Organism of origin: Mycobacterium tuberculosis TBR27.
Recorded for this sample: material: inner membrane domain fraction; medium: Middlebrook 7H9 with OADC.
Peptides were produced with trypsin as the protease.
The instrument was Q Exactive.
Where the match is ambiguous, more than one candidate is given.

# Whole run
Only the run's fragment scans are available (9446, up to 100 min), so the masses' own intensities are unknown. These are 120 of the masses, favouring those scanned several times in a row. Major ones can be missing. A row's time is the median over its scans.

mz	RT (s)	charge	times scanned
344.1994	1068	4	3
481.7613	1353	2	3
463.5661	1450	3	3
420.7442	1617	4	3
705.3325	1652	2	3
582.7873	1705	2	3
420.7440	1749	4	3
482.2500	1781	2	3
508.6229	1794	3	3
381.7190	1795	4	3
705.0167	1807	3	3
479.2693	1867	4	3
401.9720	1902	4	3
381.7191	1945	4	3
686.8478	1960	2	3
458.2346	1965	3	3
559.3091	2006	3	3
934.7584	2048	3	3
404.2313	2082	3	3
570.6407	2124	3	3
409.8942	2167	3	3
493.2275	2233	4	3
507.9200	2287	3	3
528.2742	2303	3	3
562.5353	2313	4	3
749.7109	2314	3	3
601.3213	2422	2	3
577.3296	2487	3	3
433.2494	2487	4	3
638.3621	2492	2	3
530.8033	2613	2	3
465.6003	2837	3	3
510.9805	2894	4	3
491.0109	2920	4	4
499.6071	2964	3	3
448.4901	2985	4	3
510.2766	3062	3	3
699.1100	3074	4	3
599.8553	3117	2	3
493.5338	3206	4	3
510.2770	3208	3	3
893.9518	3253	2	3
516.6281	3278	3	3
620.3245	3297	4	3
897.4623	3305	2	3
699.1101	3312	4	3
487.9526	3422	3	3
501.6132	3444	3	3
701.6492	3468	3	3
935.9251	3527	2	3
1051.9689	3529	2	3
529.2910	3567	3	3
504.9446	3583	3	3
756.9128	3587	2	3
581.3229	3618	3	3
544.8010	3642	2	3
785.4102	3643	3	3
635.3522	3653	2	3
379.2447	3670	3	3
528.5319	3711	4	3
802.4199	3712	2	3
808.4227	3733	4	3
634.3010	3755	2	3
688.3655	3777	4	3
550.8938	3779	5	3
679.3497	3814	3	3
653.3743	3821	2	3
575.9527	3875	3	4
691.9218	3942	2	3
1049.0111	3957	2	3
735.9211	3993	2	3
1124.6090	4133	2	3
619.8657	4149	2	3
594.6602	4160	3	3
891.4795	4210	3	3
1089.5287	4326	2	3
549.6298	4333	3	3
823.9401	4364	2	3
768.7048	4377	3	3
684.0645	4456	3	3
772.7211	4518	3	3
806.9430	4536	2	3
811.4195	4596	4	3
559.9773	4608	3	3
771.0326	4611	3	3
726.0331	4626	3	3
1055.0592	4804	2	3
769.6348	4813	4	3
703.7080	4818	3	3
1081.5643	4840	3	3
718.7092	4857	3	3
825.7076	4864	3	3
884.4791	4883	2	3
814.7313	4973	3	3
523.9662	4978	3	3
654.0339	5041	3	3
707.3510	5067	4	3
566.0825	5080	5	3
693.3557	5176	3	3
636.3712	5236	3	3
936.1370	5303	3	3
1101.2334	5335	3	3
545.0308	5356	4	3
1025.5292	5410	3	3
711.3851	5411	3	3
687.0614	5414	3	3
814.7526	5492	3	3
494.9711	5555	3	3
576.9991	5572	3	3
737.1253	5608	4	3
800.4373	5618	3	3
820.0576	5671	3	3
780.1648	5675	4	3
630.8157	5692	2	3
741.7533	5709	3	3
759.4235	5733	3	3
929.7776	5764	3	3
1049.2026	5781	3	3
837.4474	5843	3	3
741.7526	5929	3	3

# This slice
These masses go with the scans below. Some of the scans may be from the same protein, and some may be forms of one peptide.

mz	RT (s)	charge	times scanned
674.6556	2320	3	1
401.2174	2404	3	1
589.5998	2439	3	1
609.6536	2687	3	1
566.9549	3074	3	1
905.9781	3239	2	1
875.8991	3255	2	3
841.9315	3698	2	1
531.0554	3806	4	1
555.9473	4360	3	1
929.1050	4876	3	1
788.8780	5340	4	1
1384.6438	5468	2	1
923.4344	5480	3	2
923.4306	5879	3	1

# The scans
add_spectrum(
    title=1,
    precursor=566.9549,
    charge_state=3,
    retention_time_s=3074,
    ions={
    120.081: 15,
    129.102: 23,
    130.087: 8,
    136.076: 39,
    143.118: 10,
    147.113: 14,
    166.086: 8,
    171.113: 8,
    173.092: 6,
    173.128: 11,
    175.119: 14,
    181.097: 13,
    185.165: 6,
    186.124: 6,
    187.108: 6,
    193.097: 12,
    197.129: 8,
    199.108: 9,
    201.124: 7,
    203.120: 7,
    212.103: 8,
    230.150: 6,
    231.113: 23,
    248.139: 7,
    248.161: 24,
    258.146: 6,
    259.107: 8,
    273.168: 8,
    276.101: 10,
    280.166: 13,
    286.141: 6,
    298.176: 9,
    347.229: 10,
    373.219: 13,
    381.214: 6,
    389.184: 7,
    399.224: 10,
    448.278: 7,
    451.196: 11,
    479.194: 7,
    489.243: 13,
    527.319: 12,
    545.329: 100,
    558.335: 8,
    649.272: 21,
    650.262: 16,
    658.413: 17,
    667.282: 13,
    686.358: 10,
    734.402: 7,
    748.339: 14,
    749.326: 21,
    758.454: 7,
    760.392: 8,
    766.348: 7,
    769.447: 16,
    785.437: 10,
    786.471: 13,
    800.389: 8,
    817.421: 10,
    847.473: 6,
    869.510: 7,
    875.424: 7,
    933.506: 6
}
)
Putative peptide: QFGYGNVM[Oxidation]QIPTVTK (99%)
Ion assignments:
147.11  y1
248.16  y2
347.23  y3
448.28  y4
545.33  y5
273.17  y5++
658.41  y6
786.47  y7
933.51  y8
667.28  b6
766.35  b7
129.10  y1-H2O
130.09  y1-NH3
230.15  y2-H2O
527.32  y5-H2O
769.45  y7-NH3
869.51  y8-CH4SO
259.11  b2-NH3
479.19  b4-NH3
649.27  b6-H2O
650.26  b6-NH3
748.34  b7-H2O
749.33  b7-NH3
248.14  a2
171.11  int PT-CO
173.13  int TV-CO
181.10  int PT-H2O
199.11  int PT
201.12  int TV
276.10  int M[Oxidation]Q
280.17  int PTV-H2O
298.18  int PTV
389.18  int M[Oxidation]QI
399.22  int PTVT
120.08  imm(F)
136.08  imm(Y)

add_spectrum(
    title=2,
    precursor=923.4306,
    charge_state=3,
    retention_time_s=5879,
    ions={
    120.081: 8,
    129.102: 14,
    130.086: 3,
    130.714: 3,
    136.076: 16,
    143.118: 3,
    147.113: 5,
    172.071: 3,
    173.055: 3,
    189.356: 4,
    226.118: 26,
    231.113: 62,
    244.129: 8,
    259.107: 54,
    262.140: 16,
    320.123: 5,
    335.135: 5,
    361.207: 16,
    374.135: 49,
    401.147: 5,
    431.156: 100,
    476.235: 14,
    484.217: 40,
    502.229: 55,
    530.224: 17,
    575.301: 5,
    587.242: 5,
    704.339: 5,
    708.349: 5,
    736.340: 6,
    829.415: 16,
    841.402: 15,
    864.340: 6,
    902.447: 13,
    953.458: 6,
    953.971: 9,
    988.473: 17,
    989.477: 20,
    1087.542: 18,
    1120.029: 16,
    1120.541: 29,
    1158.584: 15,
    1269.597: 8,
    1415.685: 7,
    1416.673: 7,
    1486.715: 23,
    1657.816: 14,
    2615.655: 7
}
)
Putative peptide: [Gln->pyro-Glu]-QFDGVGNYTFGLAEQAVFHEVDVDK (99%)
Ion assignments:
147.11  y1
262.14  y2
361.21  y3
476.24  y4
575.30  y5
704.34  y6
841.40  y7
988.47  y8
1087.54  y9
1158.58  y10
1415.69  y12
708.35  y12++
1486.72  y13
902.45  y16++
1120.03  y20++
259.11  b2
374.14  b3
431.16  b4
530.22  b5
587.24  b6
864.34  b8
129.10  y1-H2O
130.09  y1-NH3
244.13  y2-H2O
1269.60  y11-NH3
231.11  a2
502.23  a5
172.07  int GN
173.06  int DG
320.12  int FDG
335.14  int GNY
120.08  imm(F)
136.08  imm(Y)
989.48  y8 isotope
1120.54  y20++ isotope
1416.67  y12 isotope

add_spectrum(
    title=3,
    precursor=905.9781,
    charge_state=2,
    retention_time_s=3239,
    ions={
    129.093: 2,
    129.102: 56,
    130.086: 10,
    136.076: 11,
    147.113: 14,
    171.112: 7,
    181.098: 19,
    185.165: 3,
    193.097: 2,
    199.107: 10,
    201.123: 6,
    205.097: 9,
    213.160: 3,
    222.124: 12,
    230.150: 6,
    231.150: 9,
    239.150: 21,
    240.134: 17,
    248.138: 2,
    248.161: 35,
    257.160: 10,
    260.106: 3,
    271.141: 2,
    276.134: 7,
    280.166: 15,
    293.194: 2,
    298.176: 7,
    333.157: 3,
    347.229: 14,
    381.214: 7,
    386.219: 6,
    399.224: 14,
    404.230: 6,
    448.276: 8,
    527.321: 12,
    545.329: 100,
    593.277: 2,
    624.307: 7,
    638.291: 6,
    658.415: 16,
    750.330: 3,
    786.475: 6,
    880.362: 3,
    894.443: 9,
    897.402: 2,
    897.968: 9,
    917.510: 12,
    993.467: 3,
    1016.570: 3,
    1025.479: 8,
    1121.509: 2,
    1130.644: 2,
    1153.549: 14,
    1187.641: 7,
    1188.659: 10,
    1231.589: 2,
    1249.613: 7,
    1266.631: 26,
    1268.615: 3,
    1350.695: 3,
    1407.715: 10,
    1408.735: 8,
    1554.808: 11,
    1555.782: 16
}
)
Against scan 1, this peptide measures about 112.10 Da heavier. Recurring here: that scan's y1, y2, y3, y4, y5, y6 and y7.
Putative peptide: KQFGYGNVMQIPTVTK (99%)
Ion assignments:
147.11  y1
248.16  y2
347.23  y3
448.28  y4
545.33  y5
658.42  y6
786.48  y7
917.51  y8
1016.57  y9
1130.64  y10
1187.64  y11
1350.70  y12
1407.72  y13
1554.81  y14
257.16  b2
404.23  b3
624.31  b5
894.44  b8
1025.48  b9
1153.55  b10
1266.63  b11
129.10  y1-H2O
130.09  y1-NH3
230.15  y2-H2O
527.32  y5-H2O
239.15  b2-H2O
240.13  b2-NH3
386.22  b3-H2O
1249.61  b11-NH3
171.11  int PT-CO
181.10  int PT-H2O
199.11  int PT
201.12  int TV
205.10  int FG
248.14  int QF-CO
260.11  int MQ
271.14  int GNV
276.13  int QF
280.17  int PTV-H2O
298.18  int PTV
333.16  int QFG
399.22  int PTVT
136.08  imm(Y)
1408.74  y13 isotope

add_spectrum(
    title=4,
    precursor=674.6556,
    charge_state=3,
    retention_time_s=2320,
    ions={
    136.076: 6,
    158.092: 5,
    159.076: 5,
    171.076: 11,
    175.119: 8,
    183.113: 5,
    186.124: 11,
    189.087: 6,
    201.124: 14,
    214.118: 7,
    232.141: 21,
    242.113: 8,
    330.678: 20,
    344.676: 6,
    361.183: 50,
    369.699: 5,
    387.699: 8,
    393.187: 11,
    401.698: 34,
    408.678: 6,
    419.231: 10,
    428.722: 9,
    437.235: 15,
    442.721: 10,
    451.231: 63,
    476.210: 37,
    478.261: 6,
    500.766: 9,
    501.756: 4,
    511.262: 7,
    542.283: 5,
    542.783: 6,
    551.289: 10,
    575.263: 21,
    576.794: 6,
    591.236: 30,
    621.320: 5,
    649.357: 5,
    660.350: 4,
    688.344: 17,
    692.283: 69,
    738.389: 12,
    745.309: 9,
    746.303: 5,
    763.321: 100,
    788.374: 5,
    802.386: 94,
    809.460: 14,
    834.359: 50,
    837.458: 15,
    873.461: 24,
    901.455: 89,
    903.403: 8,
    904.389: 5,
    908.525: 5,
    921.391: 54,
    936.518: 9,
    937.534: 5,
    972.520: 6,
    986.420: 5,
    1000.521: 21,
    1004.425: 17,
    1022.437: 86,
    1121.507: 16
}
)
Putative peptide: VRGM[Oxidation]DINVVTSAATDDEGR (99%)
Ion assignments:
175.12  y1
232.14  y2
361.18  y3
476.21  y4
591.24  y5
692.28  y6
763.32  y7
834.36  y8
921.39  y9
1022.44  y10
1121.51  y11
575.26  b5
688.34  b6
344.68  b6++
802.39  b7
401.70  b7++
901.46  b8
451.23  b8++
1000.52  b9
500.77  b9++
551.29  b10++
158.09  y1-NH3
745.31  y7-H2O
408.68  y8-H2O++
1004.43  y10-H2O
511.26  b5-CH4SO
738.39  b7-CH4SO
393.19  b7-NH3++
837.46  b8-CH4SO
442.72  b8-NH3++
936.52  b9-CH4SO
542.28  b10-H2O++
621.32  b12-H2O++
660.35  a6
873.46  a8
972.52  a9
159.08  int SA
171.08  int TS-H2O
183.11  int VT-H2O
186.12  int NV-CO
189.09  int TS
201.12  int VT
214.12  int NV
542.78  b10-H2O++ isotope
746.30  y7-H2O isotope
937.53  b9-CH4SO isotope

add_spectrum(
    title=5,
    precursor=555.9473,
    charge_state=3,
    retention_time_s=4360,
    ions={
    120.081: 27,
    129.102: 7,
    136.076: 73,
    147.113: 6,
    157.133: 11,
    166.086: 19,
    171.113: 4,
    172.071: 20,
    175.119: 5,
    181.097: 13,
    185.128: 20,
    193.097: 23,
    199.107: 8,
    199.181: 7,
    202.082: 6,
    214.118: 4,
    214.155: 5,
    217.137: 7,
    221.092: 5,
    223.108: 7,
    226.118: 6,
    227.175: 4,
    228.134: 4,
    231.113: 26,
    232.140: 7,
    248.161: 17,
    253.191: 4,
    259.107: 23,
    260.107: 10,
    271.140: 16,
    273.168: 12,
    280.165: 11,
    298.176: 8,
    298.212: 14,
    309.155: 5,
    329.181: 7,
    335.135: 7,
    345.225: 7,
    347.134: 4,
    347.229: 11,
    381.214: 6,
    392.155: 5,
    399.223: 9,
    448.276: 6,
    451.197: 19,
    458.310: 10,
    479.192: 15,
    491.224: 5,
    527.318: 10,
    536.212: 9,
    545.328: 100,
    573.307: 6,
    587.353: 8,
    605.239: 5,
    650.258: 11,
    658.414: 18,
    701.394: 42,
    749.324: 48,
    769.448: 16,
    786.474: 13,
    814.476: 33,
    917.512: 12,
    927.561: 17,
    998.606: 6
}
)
Against scan 1, the neutral mass is about 33.02 Da lighter. Shared peaks include scan 1's y1, y2, y3, y4, y5, y5++, y6 and y7.
Putative peptide: [Gln->pyro-Glu]-QFGYGNVMQIPTVTK (99%)
Ion assignments:
147.11  y1
248.16  y2
347.23  y3
448.28  y4
545.33  y5
273.17  y5++
658.41  y6
786.47  y7
917.51  y8
259.11  b2
479.19  b4
536.21  b5
650.26  b6
749.32  b7
129.10  y1-H2O
527.32  y5-H2O
769.45  y7-NH3
231.11  a2
451.20  a4
171.11  int PT-CO
172.07  int GN
181.10  int PT-H2O
193.10  int GY-CO
199.11  int PT
214.12  int NV
221.09  int GY
260.11  int MQ
271.14  int GNV
280.17  int PTV-H2O
298.18  int PTV
335.14  int YGN
392.16  int GYGN
399.22  int PTVT
120.08  imm(F)
136.08  imm(Y)
Probable second peptide in the scan: LALLNEIIGR (2+), giving y1 175.12, b2 185.13, y2 232.14, b3 298.21, y3 345.23, y4 458.31, y5 587.35, y6 701.39, y7 814.48, y8 927.56, y9 998.61

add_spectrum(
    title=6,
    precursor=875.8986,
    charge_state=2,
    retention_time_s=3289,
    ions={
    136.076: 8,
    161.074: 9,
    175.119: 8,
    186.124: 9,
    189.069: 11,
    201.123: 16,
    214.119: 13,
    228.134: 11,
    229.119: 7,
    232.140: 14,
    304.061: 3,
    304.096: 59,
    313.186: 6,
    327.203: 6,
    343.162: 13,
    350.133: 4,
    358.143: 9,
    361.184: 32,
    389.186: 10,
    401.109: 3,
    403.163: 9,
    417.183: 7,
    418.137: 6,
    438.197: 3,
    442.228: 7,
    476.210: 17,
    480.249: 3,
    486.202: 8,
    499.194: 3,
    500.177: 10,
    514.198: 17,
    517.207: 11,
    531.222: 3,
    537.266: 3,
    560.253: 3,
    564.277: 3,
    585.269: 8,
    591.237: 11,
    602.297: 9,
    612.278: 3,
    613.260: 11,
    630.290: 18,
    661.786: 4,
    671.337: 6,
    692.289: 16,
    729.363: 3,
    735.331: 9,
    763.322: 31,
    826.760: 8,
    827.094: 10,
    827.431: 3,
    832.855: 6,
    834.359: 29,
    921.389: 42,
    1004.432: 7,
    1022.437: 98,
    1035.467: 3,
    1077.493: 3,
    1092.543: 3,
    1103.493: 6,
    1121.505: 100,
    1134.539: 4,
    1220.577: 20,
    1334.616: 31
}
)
Compared with scan 4, the neutral mass is about 271.16 Da lighter. The peaks in common include scan 4's y4, y5, y6, y7, y8, y9, y10 and y11. Shifted by that mass: scan 4's b5 to 304.10 (b3 here), b6 to 417.18 (b4 here), b7 to 531.22 (b5 here), b8 to 630.29 (b6 here), b9 to 729.36 (b7 here).
Putative peptide: GMDINVVTSAATDDEGR (99%)
Ion assignments:
175.12  y1
232.14  y2
361.18  y3
476.21  y4
591.24  y5
692.29  y6
763.32  y7
834.36  y8
921.39  y9
1022.44  y10
1121.51  y11
1220.58  y12
1334.62  y13
189.07  b2
304.10  b3
417.18  b4
531.22  b5
630.29  b6
729.36  b7
1004.43  y10-H2O
1103.49  y11-H2O
514.20  b5-NH3
612.28  b6-H2O
613.26  b6-NH3
161.07  a2
389.19  a4
602.30  a6
186.12  int NV-CO
201.12  int VT
214.12  int NV
228.13  int IN
229.12  int DI
313.19  int NVV
327.20  int INV
343.16  int DIN
442.23  int DINV

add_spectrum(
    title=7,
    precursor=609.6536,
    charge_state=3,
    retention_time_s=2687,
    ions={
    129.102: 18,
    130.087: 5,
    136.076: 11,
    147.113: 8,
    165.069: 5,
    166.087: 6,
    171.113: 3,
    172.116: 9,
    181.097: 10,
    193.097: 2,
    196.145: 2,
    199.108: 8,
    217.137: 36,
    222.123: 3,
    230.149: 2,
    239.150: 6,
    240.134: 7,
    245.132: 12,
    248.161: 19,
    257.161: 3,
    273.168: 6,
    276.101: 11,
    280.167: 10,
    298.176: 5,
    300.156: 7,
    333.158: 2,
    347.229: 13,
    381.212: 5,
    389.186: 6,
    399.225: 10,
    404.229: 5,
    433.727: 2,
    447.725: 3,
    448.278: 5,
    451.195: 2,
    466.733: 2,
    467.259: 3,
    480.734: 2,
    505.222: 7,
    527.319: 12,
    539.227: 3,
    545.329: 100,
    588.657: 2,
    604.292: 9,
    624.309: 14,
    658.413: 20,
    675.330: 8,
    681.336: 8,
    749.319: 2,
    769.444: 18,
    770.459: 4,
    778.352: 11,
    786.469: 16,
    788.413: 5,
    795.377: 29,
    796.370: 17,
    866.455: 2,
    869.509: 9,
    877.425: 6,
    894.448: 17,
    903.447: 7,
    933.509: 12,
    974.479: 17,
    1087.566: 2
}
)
Relative to scan 3, this peptide measures about 16.00 Da heavier. The peaks in common include scan 3's b8, y1, y2, y3, y4, y5, y6 and y7. Shifted by that mass: scan 3's y8 to 933.51.
Putative peptide: KQFGYGNVM[Oxidation]QIPTVTK (99%)
Ion assignments:
147.11  y1
248.16  y2
347.23  y3
448.28  y4
545.33  y5
273.17  y5++
658.41  y6
786.47  y7
933.51  y8
467.26  y8++
257.16  b2
404.23  b3
624.31  b5
681.34  b6
795.38  b7
894.45  b8
447.73  b8++
129.10  y1-H2O
130.09  y1-NH3
230.15  y2-H2O
527.32  y5-H2O
769.44  y7-NH3
869.51  y8-CH4SO
239.15  b2-H2O
240.13  b2-NH3
222.12  b4-H2O++
778.35  b7-NH3
389.19  b7-H2O++
877.43  b8-NH3
866.46  a8
171.11  int PT-CO
181.10  int PT-H2O
199.11  int PT
276.10  int M[Oxidation]Q
280.17  int PTV-H2O
298.18  int PTV
333.16  int QFG
399.23  int PTVT
136.08  imm(Y)
770.46  y7-NH3 isotope
796.37  b7 isotope

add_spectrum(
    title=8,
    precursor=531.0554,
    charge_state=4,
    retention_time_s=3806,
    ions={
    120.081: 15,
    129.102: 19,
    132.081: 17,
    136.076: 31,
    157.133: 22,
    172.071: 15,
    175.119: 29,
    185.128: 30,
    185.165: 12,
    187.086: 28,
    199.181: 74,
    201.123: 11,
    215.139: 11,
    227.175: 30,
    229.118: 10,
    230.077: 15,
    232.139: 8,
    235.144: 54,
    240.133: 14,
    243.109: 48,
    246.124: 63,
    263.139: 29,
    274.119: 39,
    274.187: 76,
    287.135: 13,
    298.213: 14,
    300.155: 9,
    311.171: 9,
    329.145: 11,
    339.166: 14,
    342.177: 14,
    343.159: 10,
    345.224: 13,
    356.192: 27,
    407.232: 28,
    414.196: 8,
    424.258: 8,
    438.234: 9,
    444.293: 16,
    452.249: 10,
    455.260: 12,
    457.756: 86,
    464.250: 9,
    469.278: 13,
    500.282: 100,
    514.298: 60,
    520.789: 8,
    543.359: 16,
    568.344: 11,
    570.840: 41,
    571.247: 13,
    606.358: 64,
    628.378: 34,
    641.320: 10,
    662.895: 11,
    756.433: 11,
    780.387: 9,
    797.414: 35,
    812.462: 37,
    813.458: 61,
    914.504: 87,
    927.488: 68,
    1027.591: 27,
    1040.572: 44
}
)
Putative peptide: LINGAVNDLALITGQKPEVR (99%)
Ion assignments:
175.12  y1
274.19  y2
500.28  y4
628.38  y5
756.43  y6
813.46  y7
407.23  y7++
914.50  y8
457.76  y8++
1027.59  y9
514.30  y9++
570.84  y10++
606.36  y11++
662.90  y12++
227.18  b2
469.28  b5
568.34  b6
797.41  b8
452.25  b5-NH3
780.39  b8-NH3
199.18  a2
157.13  int LA-CO
172.07  int NG
185.13  int LA
201.12  int DL-CO
215.14  int IT
229.12  int DL
230.08  int ND
243.11  int NGA
287.14  int TGQ
298.21  int LAL
300.16  int DLA
329.15  int VND
342.18  int NGAV
343.16  int NDL
356.19  int INGA
414.20  int NDLA

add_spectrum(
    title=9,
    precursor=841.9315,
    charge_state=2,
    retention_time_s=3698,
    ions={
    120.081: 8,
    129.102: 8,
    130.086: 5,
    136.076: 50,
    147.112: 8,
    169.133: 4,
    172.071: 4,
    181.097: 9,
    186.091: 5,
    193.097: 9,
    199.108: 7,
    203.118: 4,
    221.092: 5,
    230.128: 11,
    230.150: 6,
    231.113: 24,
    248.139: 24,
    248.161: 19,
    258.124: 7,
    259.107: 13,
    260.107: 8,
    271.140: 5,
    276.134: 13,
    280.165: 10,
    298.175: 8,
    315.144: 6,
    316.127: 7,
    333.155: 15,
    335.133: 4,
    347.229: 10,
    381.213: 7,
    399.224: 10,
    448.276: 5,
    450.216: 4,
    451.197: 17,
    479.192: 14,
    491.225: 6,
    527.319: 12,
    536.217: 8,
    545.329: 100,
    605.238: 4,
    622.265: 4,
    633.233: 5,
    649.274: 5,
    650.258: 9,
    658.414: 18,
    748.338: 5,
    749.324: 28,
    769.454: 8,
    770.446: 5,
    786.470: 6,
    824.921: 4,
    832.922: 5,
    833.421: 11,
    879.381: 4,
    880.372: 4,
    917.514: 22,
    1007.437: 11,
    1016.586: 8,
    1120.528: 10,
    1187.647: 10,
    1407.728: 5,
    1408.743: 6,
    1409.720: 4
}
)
Relative to scan 1, the neutral mass is about 15.99 Da lighter. Shared peaks include that scan's y1, y2, y3, y4, y5, y6 and y7. Shifted by that mass: scan 1's y8 to 917.51.
Putative peptide: QFGYGNVMQIPTVTK (99%)
Ion assignments:
147.11  y1
248.16  y2
347.23  y3
448.28  y4
545.33  y5
658.41  y6
786.47  y7
917.51  y8
1016.59  y9
1187.65  y11
1407.73  y13
276.13  b2
333.16  b3
129.10  y1-H2O
130.09  y1-NH3
230.15  y2-H2O
527.32  y5-H2O
258.12  b2-H2O
259.11  b2-NH3
315.14  b3-H2O
316.13  b3-NH3
479.19  b4-NH3
536.22  b5-NH3
649.27  b6-H2O
650.26  b6-NH3
748.34  b7-H2O
749.32  b7-NH3
879.38  b8-H2O
880.37  b8-NH3
1007.44  b9-H2O
1120.53  b10-H2O
248.14  a2
832.92  precursor-H2O++
833.42  precursor-NH3++
172.07  int GN
181.10  int PT-H2O
193.10  int GY-CO
199.11  int PT
203.12  int VM-CO
221.09  int GY
231.11  int VM
260.11  int MQ
271.14  int GNV
280.17  int PTV-H2O
298.18  int PTV
335.13  int YGN
399.22  int PTVT
120.08  imm(F)
136.08  imm(Y)
1408.74  y13 isotope

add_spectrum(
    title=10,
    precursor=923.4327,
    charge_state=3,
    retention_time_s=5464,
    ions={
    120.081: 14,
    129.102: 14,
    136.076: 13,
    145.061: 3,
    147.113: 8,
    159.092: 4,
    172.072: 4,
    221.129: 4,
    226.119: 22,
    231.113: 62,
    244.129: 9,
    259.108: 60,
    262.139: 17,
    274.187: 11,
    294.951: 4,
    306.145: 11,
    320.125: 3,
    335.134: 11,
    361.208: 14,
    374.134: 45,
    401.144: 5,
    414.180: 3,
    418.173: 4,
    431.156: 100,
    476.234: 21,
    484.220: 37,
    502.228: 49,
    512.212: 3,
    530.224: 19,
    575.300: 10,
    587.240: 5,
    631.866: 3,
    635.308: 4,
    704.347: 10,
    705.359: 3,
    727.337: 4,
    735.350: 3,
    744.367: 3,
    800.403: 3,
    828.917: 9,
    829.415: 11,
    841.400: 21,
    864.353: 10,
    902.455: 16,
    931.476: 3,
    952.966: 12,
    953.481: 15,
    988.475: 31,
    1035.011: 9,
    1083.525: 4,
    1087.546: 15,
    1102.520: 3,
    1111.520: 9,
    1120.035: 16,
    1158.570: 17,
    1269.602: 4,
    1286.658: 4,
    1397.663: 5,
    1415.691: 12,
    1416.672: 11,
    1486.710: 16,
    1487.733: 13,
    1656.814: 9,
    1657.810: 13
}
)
Same precursor as scan 2, but 7 min earlier. Recurring here: scan 2's y7, y8, y9, y10, y12, y13, y16++ and y20++.
Putative peptide: [Gln->pyro-Glu]-QFDGVGNYTFGLAEQAVFHEVDVDK (99%)
Ion assignments:
147.11  y1
262.14  y2
361.21  y3
476.23  y4
575.30  y5
704.35  y6
841.40  y7
988.48  y8
1087.55  y9
1158.57  y10
1415.69  y12
1486.71  y13
800.40  y14++
1656.81  y15
828.92  y15++
902.46  y16++
952.97  y17++
1120.04  y20++
259.11  b2
374.13  b3
431.16  b4
530.22  b5
587.24  b6
864.35  b8
129.10  y1-H2O
244.13  y2-H2O
1269.60  y11-NH3
635.31  y11-NH3++
1397.66  y12-H2O
735.35  y13-NH3++
1111.52  y20-NH3++
512.21  b5-H2O
231.11  a2
502.23  a5
172.07  int GN
306.15  int TFG
320.13  int FDG
335.13  int GNY
414.18  int FHE
120.08  imm(F)
136.08  imm(Y)
705.36  y6 isotope
829.42  y15++ isotope
953.48  y17++ isotope
1416.67  y12 isotope
1487.73  y13 isotope
1657.81  y15 isotope

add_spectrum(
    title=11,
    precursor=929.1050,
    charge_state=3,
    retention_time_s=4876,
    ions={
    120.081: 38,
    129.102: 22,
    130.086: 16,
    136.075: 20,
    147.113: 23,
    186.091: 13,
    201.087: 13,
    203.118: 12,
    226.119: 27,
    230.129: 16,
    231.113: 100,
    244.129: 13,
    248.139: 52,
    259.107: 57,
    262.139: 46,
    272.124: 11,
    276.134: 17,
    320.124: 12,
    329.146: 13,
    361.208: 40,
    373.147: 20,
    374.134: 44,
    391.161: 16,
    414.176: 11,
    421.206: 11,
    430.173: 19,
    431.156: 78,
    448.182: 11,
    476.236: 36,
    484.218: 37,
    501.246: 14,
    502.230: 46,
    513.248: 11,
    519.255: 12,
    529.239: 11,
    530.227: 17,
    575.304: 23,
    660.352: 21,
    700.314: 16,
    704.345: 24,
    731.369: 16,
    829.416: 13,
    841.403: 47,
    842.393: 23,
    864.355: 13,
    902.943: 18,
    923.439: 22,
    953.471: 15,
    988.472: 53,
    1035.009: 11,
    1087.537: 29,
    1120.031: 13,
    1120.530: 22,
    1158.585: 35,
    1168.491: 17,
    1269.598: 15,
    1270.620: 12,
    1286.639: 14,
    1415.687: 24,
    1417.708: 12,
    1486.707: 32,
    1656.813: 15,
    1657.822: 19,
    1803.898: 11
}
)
Compared with scan 10, this peptide measures about 17.02 Da heavier. The peaks in common include that scan's y7, y8, y9, y10, y12, y13, y15 and y20++. Moved by the same mass: scan 10's b3 to 391.16, b4 to 448.18.
Putative peptide: QFDGVGNYTFGLAEQAVFHEVDVDK (99%)
Ion assignments:
147.11  y1
262.14  y2
361.21  y3
476.24  y4
575.30  y5
704.35  y6
841.40  y7
421.21  y7++
988.47  y8
1087.54  y9
1158.59  y10
1286.64  y11
1415.69  y12
1486.71  y13
1656.81  y15
1803.90  y16
1120.03  y20++
276.13  b2
391.16  b3
448.18  b4
129.10  y1-H2O
130.09  y1-NH3
244.13  y2-H2O
1269.60  y11-NH3
259.11  b2-NH3
373.15  b3-H2O
374.13  b3-NH3
430.17  b4-H2O
431.16  b4-NH3
529.24  b5-H2O
530.23  b5-NH3
864.36  b8-NH3
1168.49  b11-H2O
248.14  a2
923.44  precursor-NH3+++
201.09  int AE
272.12  int DGV
320.12  int FDG
329.15  int AEQ
414.18  int FHE
513.25  int VFHE
120.08  imm(F)
136.08  imm(Y)
842.39  y7 isotope
1120.53  y20++ isotope
1270.62  y11-NH3 isotope
1657.82  y15 isotope

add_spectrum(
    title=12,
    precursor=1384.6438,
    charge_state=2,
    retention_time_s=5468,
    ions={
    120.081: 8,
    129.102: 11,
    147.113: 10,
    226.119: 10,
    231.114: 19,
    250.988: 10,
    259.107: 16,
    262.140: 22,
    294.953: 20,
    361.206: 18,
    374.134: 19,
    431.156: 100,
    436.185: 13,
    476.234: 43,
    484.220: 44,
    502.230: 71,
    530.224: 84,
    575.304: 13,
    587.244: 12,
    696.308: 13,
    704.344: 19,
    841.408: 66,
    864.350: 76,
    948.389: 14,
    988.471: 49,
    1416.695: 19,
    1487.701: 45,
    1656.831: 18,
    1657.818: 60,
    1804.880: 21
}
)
Same neutral mass as scan 2, in a different charge state, but 7 min earlier. The peaks in common include scan 2's y1, y2, y3, y4, y5, y6, y7 and y8.
Putative peptide: [Gln->pyro-Glu]-QFDGVGNYTFGLAEQAVFHEVDVDK (99%)
Ion assignments:
147.11  y1
262.14  y2
361.21  y3
476.23  y4
575.30  y5
704.34  y6
841.41  y7
988.47  y8
1656.83  y15
259.11  b2
374.13  b3
431.16  b4
530.22  b5
587.24  b6
864.35  b8
129.10  y1-H2O
231.11  a2
502.23  a5
436.19  int GNYT
120.08  imm(F)

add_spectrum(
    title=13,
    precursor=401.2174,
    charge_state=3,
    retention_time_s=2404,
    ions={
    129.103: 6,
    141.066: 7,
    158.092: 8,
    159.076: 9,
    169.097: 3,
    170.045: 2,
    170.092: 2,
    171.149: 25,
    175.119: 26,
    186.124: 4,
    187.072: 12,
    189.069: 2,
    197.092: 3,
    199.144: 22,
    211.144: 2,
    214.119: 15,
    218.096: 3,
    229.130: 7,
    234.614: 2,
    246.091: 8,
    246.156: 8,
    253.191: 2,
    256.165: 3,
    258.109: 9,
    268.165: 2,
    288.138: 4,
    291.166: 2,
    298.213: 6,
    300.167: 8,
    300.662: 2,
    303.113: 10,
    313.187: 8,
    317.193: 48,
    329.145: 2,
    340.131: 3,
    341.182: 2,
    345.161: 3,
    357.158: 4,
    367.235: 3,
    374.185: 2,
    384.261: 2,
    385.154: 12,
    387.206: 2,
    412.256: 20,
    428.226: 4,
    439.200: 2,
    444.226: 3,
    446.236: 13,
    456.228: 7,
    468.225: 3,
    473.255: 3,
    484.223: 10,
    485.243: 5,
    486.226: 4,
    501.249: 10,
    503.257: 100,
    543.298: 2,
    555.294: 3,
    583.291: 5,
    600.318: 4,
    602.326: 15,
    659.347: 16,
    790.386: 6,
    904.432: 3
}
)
Putative peptide: VVVNMGVGEAAR (99%)
Ion assignments:
175.12  y1
246.16  y2
317.19  y3
446.24  y4
503.26  y5
602.33  y6
659.35  y7
790.39  y8
904.43  y9
199.14  b2
298.21  b3
412.26  b4
543.30  b5
600.32  b6
158.09  y1-NH3
229.13  y2-NH3
300.17  y3-NH3
428.23  y4-H2O
485.24  y5-H2O
486.23  y5-NH3
583.29  b6-NH3
171.15  a2
384.26  a4
159.08  int GE-CO
186.12  int VN-CO
187.07  int GE
189.07  int MG
214.12  int VN
218.10  int NM-CO
246.09  int NM
258.11  int GEA
288.14  int MGV
303.11  int NMG
313.19  int VVN
329.15  int GEAA
345.16  int VNM
444.23  int VVNM

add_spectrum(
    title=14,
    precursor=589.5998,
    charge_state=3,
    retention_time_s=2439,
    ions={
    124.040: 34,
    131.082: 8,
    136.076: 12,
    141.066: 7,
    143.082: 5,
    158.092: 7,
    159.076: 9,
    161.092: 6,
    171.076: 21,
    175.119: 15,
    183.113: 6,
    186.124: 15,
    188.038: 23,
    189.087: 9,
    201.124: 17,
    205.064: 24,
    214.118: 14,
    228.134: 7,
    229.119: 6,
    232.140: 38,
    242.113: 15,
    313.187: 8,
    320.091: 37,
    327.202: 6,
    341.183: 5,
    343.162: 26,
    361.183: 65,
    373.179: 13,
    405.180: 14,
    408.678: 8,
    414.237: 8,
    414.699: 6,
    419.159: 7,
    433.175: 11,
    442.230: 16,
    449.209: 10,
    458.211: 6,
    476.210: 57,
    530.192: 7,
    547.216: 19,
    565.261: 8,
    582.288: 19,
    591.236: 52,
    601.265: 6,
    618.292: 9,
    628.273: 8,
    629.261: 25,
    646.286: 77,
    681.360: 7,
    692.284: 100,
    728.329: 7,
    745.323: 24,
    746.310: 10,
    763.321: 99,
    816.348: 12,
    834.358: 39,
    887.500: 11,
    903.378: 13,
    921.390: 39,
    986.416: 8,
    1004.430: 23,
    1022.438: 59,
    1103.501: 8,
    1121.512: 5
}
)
Against scan 6, the neutral mass is about 15.99 Da heavier. Shared peaks include that scan's y4, y5, y6, y7, y8, y9, y10 and y11. Moved by the same mass: scan 6's b2 to 205.06, b3 to 320.09, b4 to 433.18, b5 to 547.22, b6 to 646.29.
Putative peptide: GM[Oxidation]DINVVTSAATDDEGR (99%)
Ion assignments:
175.12  y1
232.14  y2
361.18  y3
476.21  y4
591.24  y5
692.28  y6
763.32  y7
834.36  y8
921.39  y9
1022.44  y10
1121.51  y11
205.06  b2
320.09  b3
433.18  b4
547.22  b5
646.29  b6
158.09  y1-NH3
816.35  y8-H2O
408.68  y8-H2O++
903.38  y9-H2O
1004.43  y10-H2O
1103.50  y11-H2O
141.07  b2-CH4SO
530.19  b5-NH3
582.29  b6-CH4SO
628.27  b6-H2O
629.26  b6-NH3
681.36  b7-CH4SO
728.33  b7-NH3
405.18  a4
618.29  a6
131.08  int SA-CO
143.08  int AA
159.08  int SA
161.09  int TS-CO
171.08  int TS-H2O
183.11  int VT-H2O
186.12  int NV-CO
189.09  int TS
201.12  int VT
214.12  int NV
228.13  int IN
229.12  int DI
313.19  int NVV
327.20  int INV
343.16  int DIN
414.24  int NVVT
442.23  int DINV

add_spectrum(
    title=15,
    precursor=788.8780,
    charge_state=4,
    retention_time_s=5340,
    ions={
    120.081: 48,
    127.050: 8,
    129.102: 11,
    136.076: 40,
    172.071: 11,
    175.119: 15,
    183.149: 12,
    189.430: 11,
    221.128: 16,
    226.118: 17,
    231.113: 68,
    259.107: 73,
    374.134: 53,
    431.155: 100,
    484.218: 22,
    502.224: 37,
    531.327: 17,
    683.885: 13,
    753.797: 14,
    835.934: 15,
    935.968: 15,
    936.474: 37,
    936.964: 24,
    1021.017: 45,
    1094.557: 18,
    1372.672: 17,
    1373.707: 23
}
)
Compared with scan 10, the neutral mass is about 384.21 Da heavier. Shared peaks include that scan's b2, b3 and b4. Shifted by that mass, divided by the ion's charge: that scan's y1 to 531.33 (y4 here), y8 to 1372.67 (y11 here), y15++ to 1021.02 (y18++ here), y16++ to 1094.56 (y19++ here).
Putative peptide: [Gln->pyro-Glu]-QFDGVGNYTFGLAEQAVFHEVDVDKIDR (90%)
Ion assignments:
175.12  y1
531.33  y4
1372.67  y11
835.93  y14++
935.97  y16++
1021.02  y18++
1094.56  y19++
259.11  b2
374.13  b3
431.16  b4
231.11  a2
172.07  int GN
120.08  imm(F)
136.08  imm(Y)

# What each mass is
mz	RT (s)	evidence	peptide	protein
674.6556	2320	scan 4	VRGM[Oxidation]DINVVTSAATDDEGR	rplE
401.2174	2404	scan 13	VVVNMGVGEAAR	rplE
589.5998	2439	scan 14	GM[Oxidation]DINVVTSAATDDEGR	rplE
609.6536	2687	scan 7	KQFGYGNVM[Oxidation]QIPTVTK	rplE
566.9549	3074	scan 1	QFGYGNVM[Oxidation]QIPTVTK	rplE
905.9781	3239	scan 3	KQFGYGNVMQIPTVTK	rplE
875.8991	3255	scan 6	GMDINVVTSAATDDEGR	rplE
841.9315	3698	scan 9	QFGYGNVMQIPTVTK	rplE
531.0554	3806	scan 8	LINGAVNDLALITGQKPEVR	rplE
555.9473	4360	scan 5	[Gln->pyro-Glu]-QFGYGNVMQIPTVTK	rplE
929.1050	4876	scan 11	QFDGVGNYTFGLAEQAVFHEVDVDK	rplE
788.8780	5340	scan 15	[Gln->pyro-Glu]-QFDGVGNYTFGLAEQAVFHEVDVDKIDR	rplE
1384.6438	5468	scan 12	[Gln->pyro-Glu]-QFDGVGNYTFGLAEQAVFHEVDVDK	rplE
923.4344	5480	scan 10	[Gln->pyro-Glu]-QFDGVGNYTFGLAEQAVFHEVDVDK	rplE
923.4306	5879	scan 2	[Gln->pyro-Glu]-QFDGVGNYTFGLAEQAVFHEVDVDK	rplE

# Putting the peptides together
- Scans 1, 2, 3, 4, 5, 6, 7, 8, 9, 10, 11, 12, 13, 14 and 15: 8 peptides of Large ribosomal subunit protein uL5 (rplE, P9WH83). These scans cover residues 25-52, 56-75 and 128-174 of its 187 residues.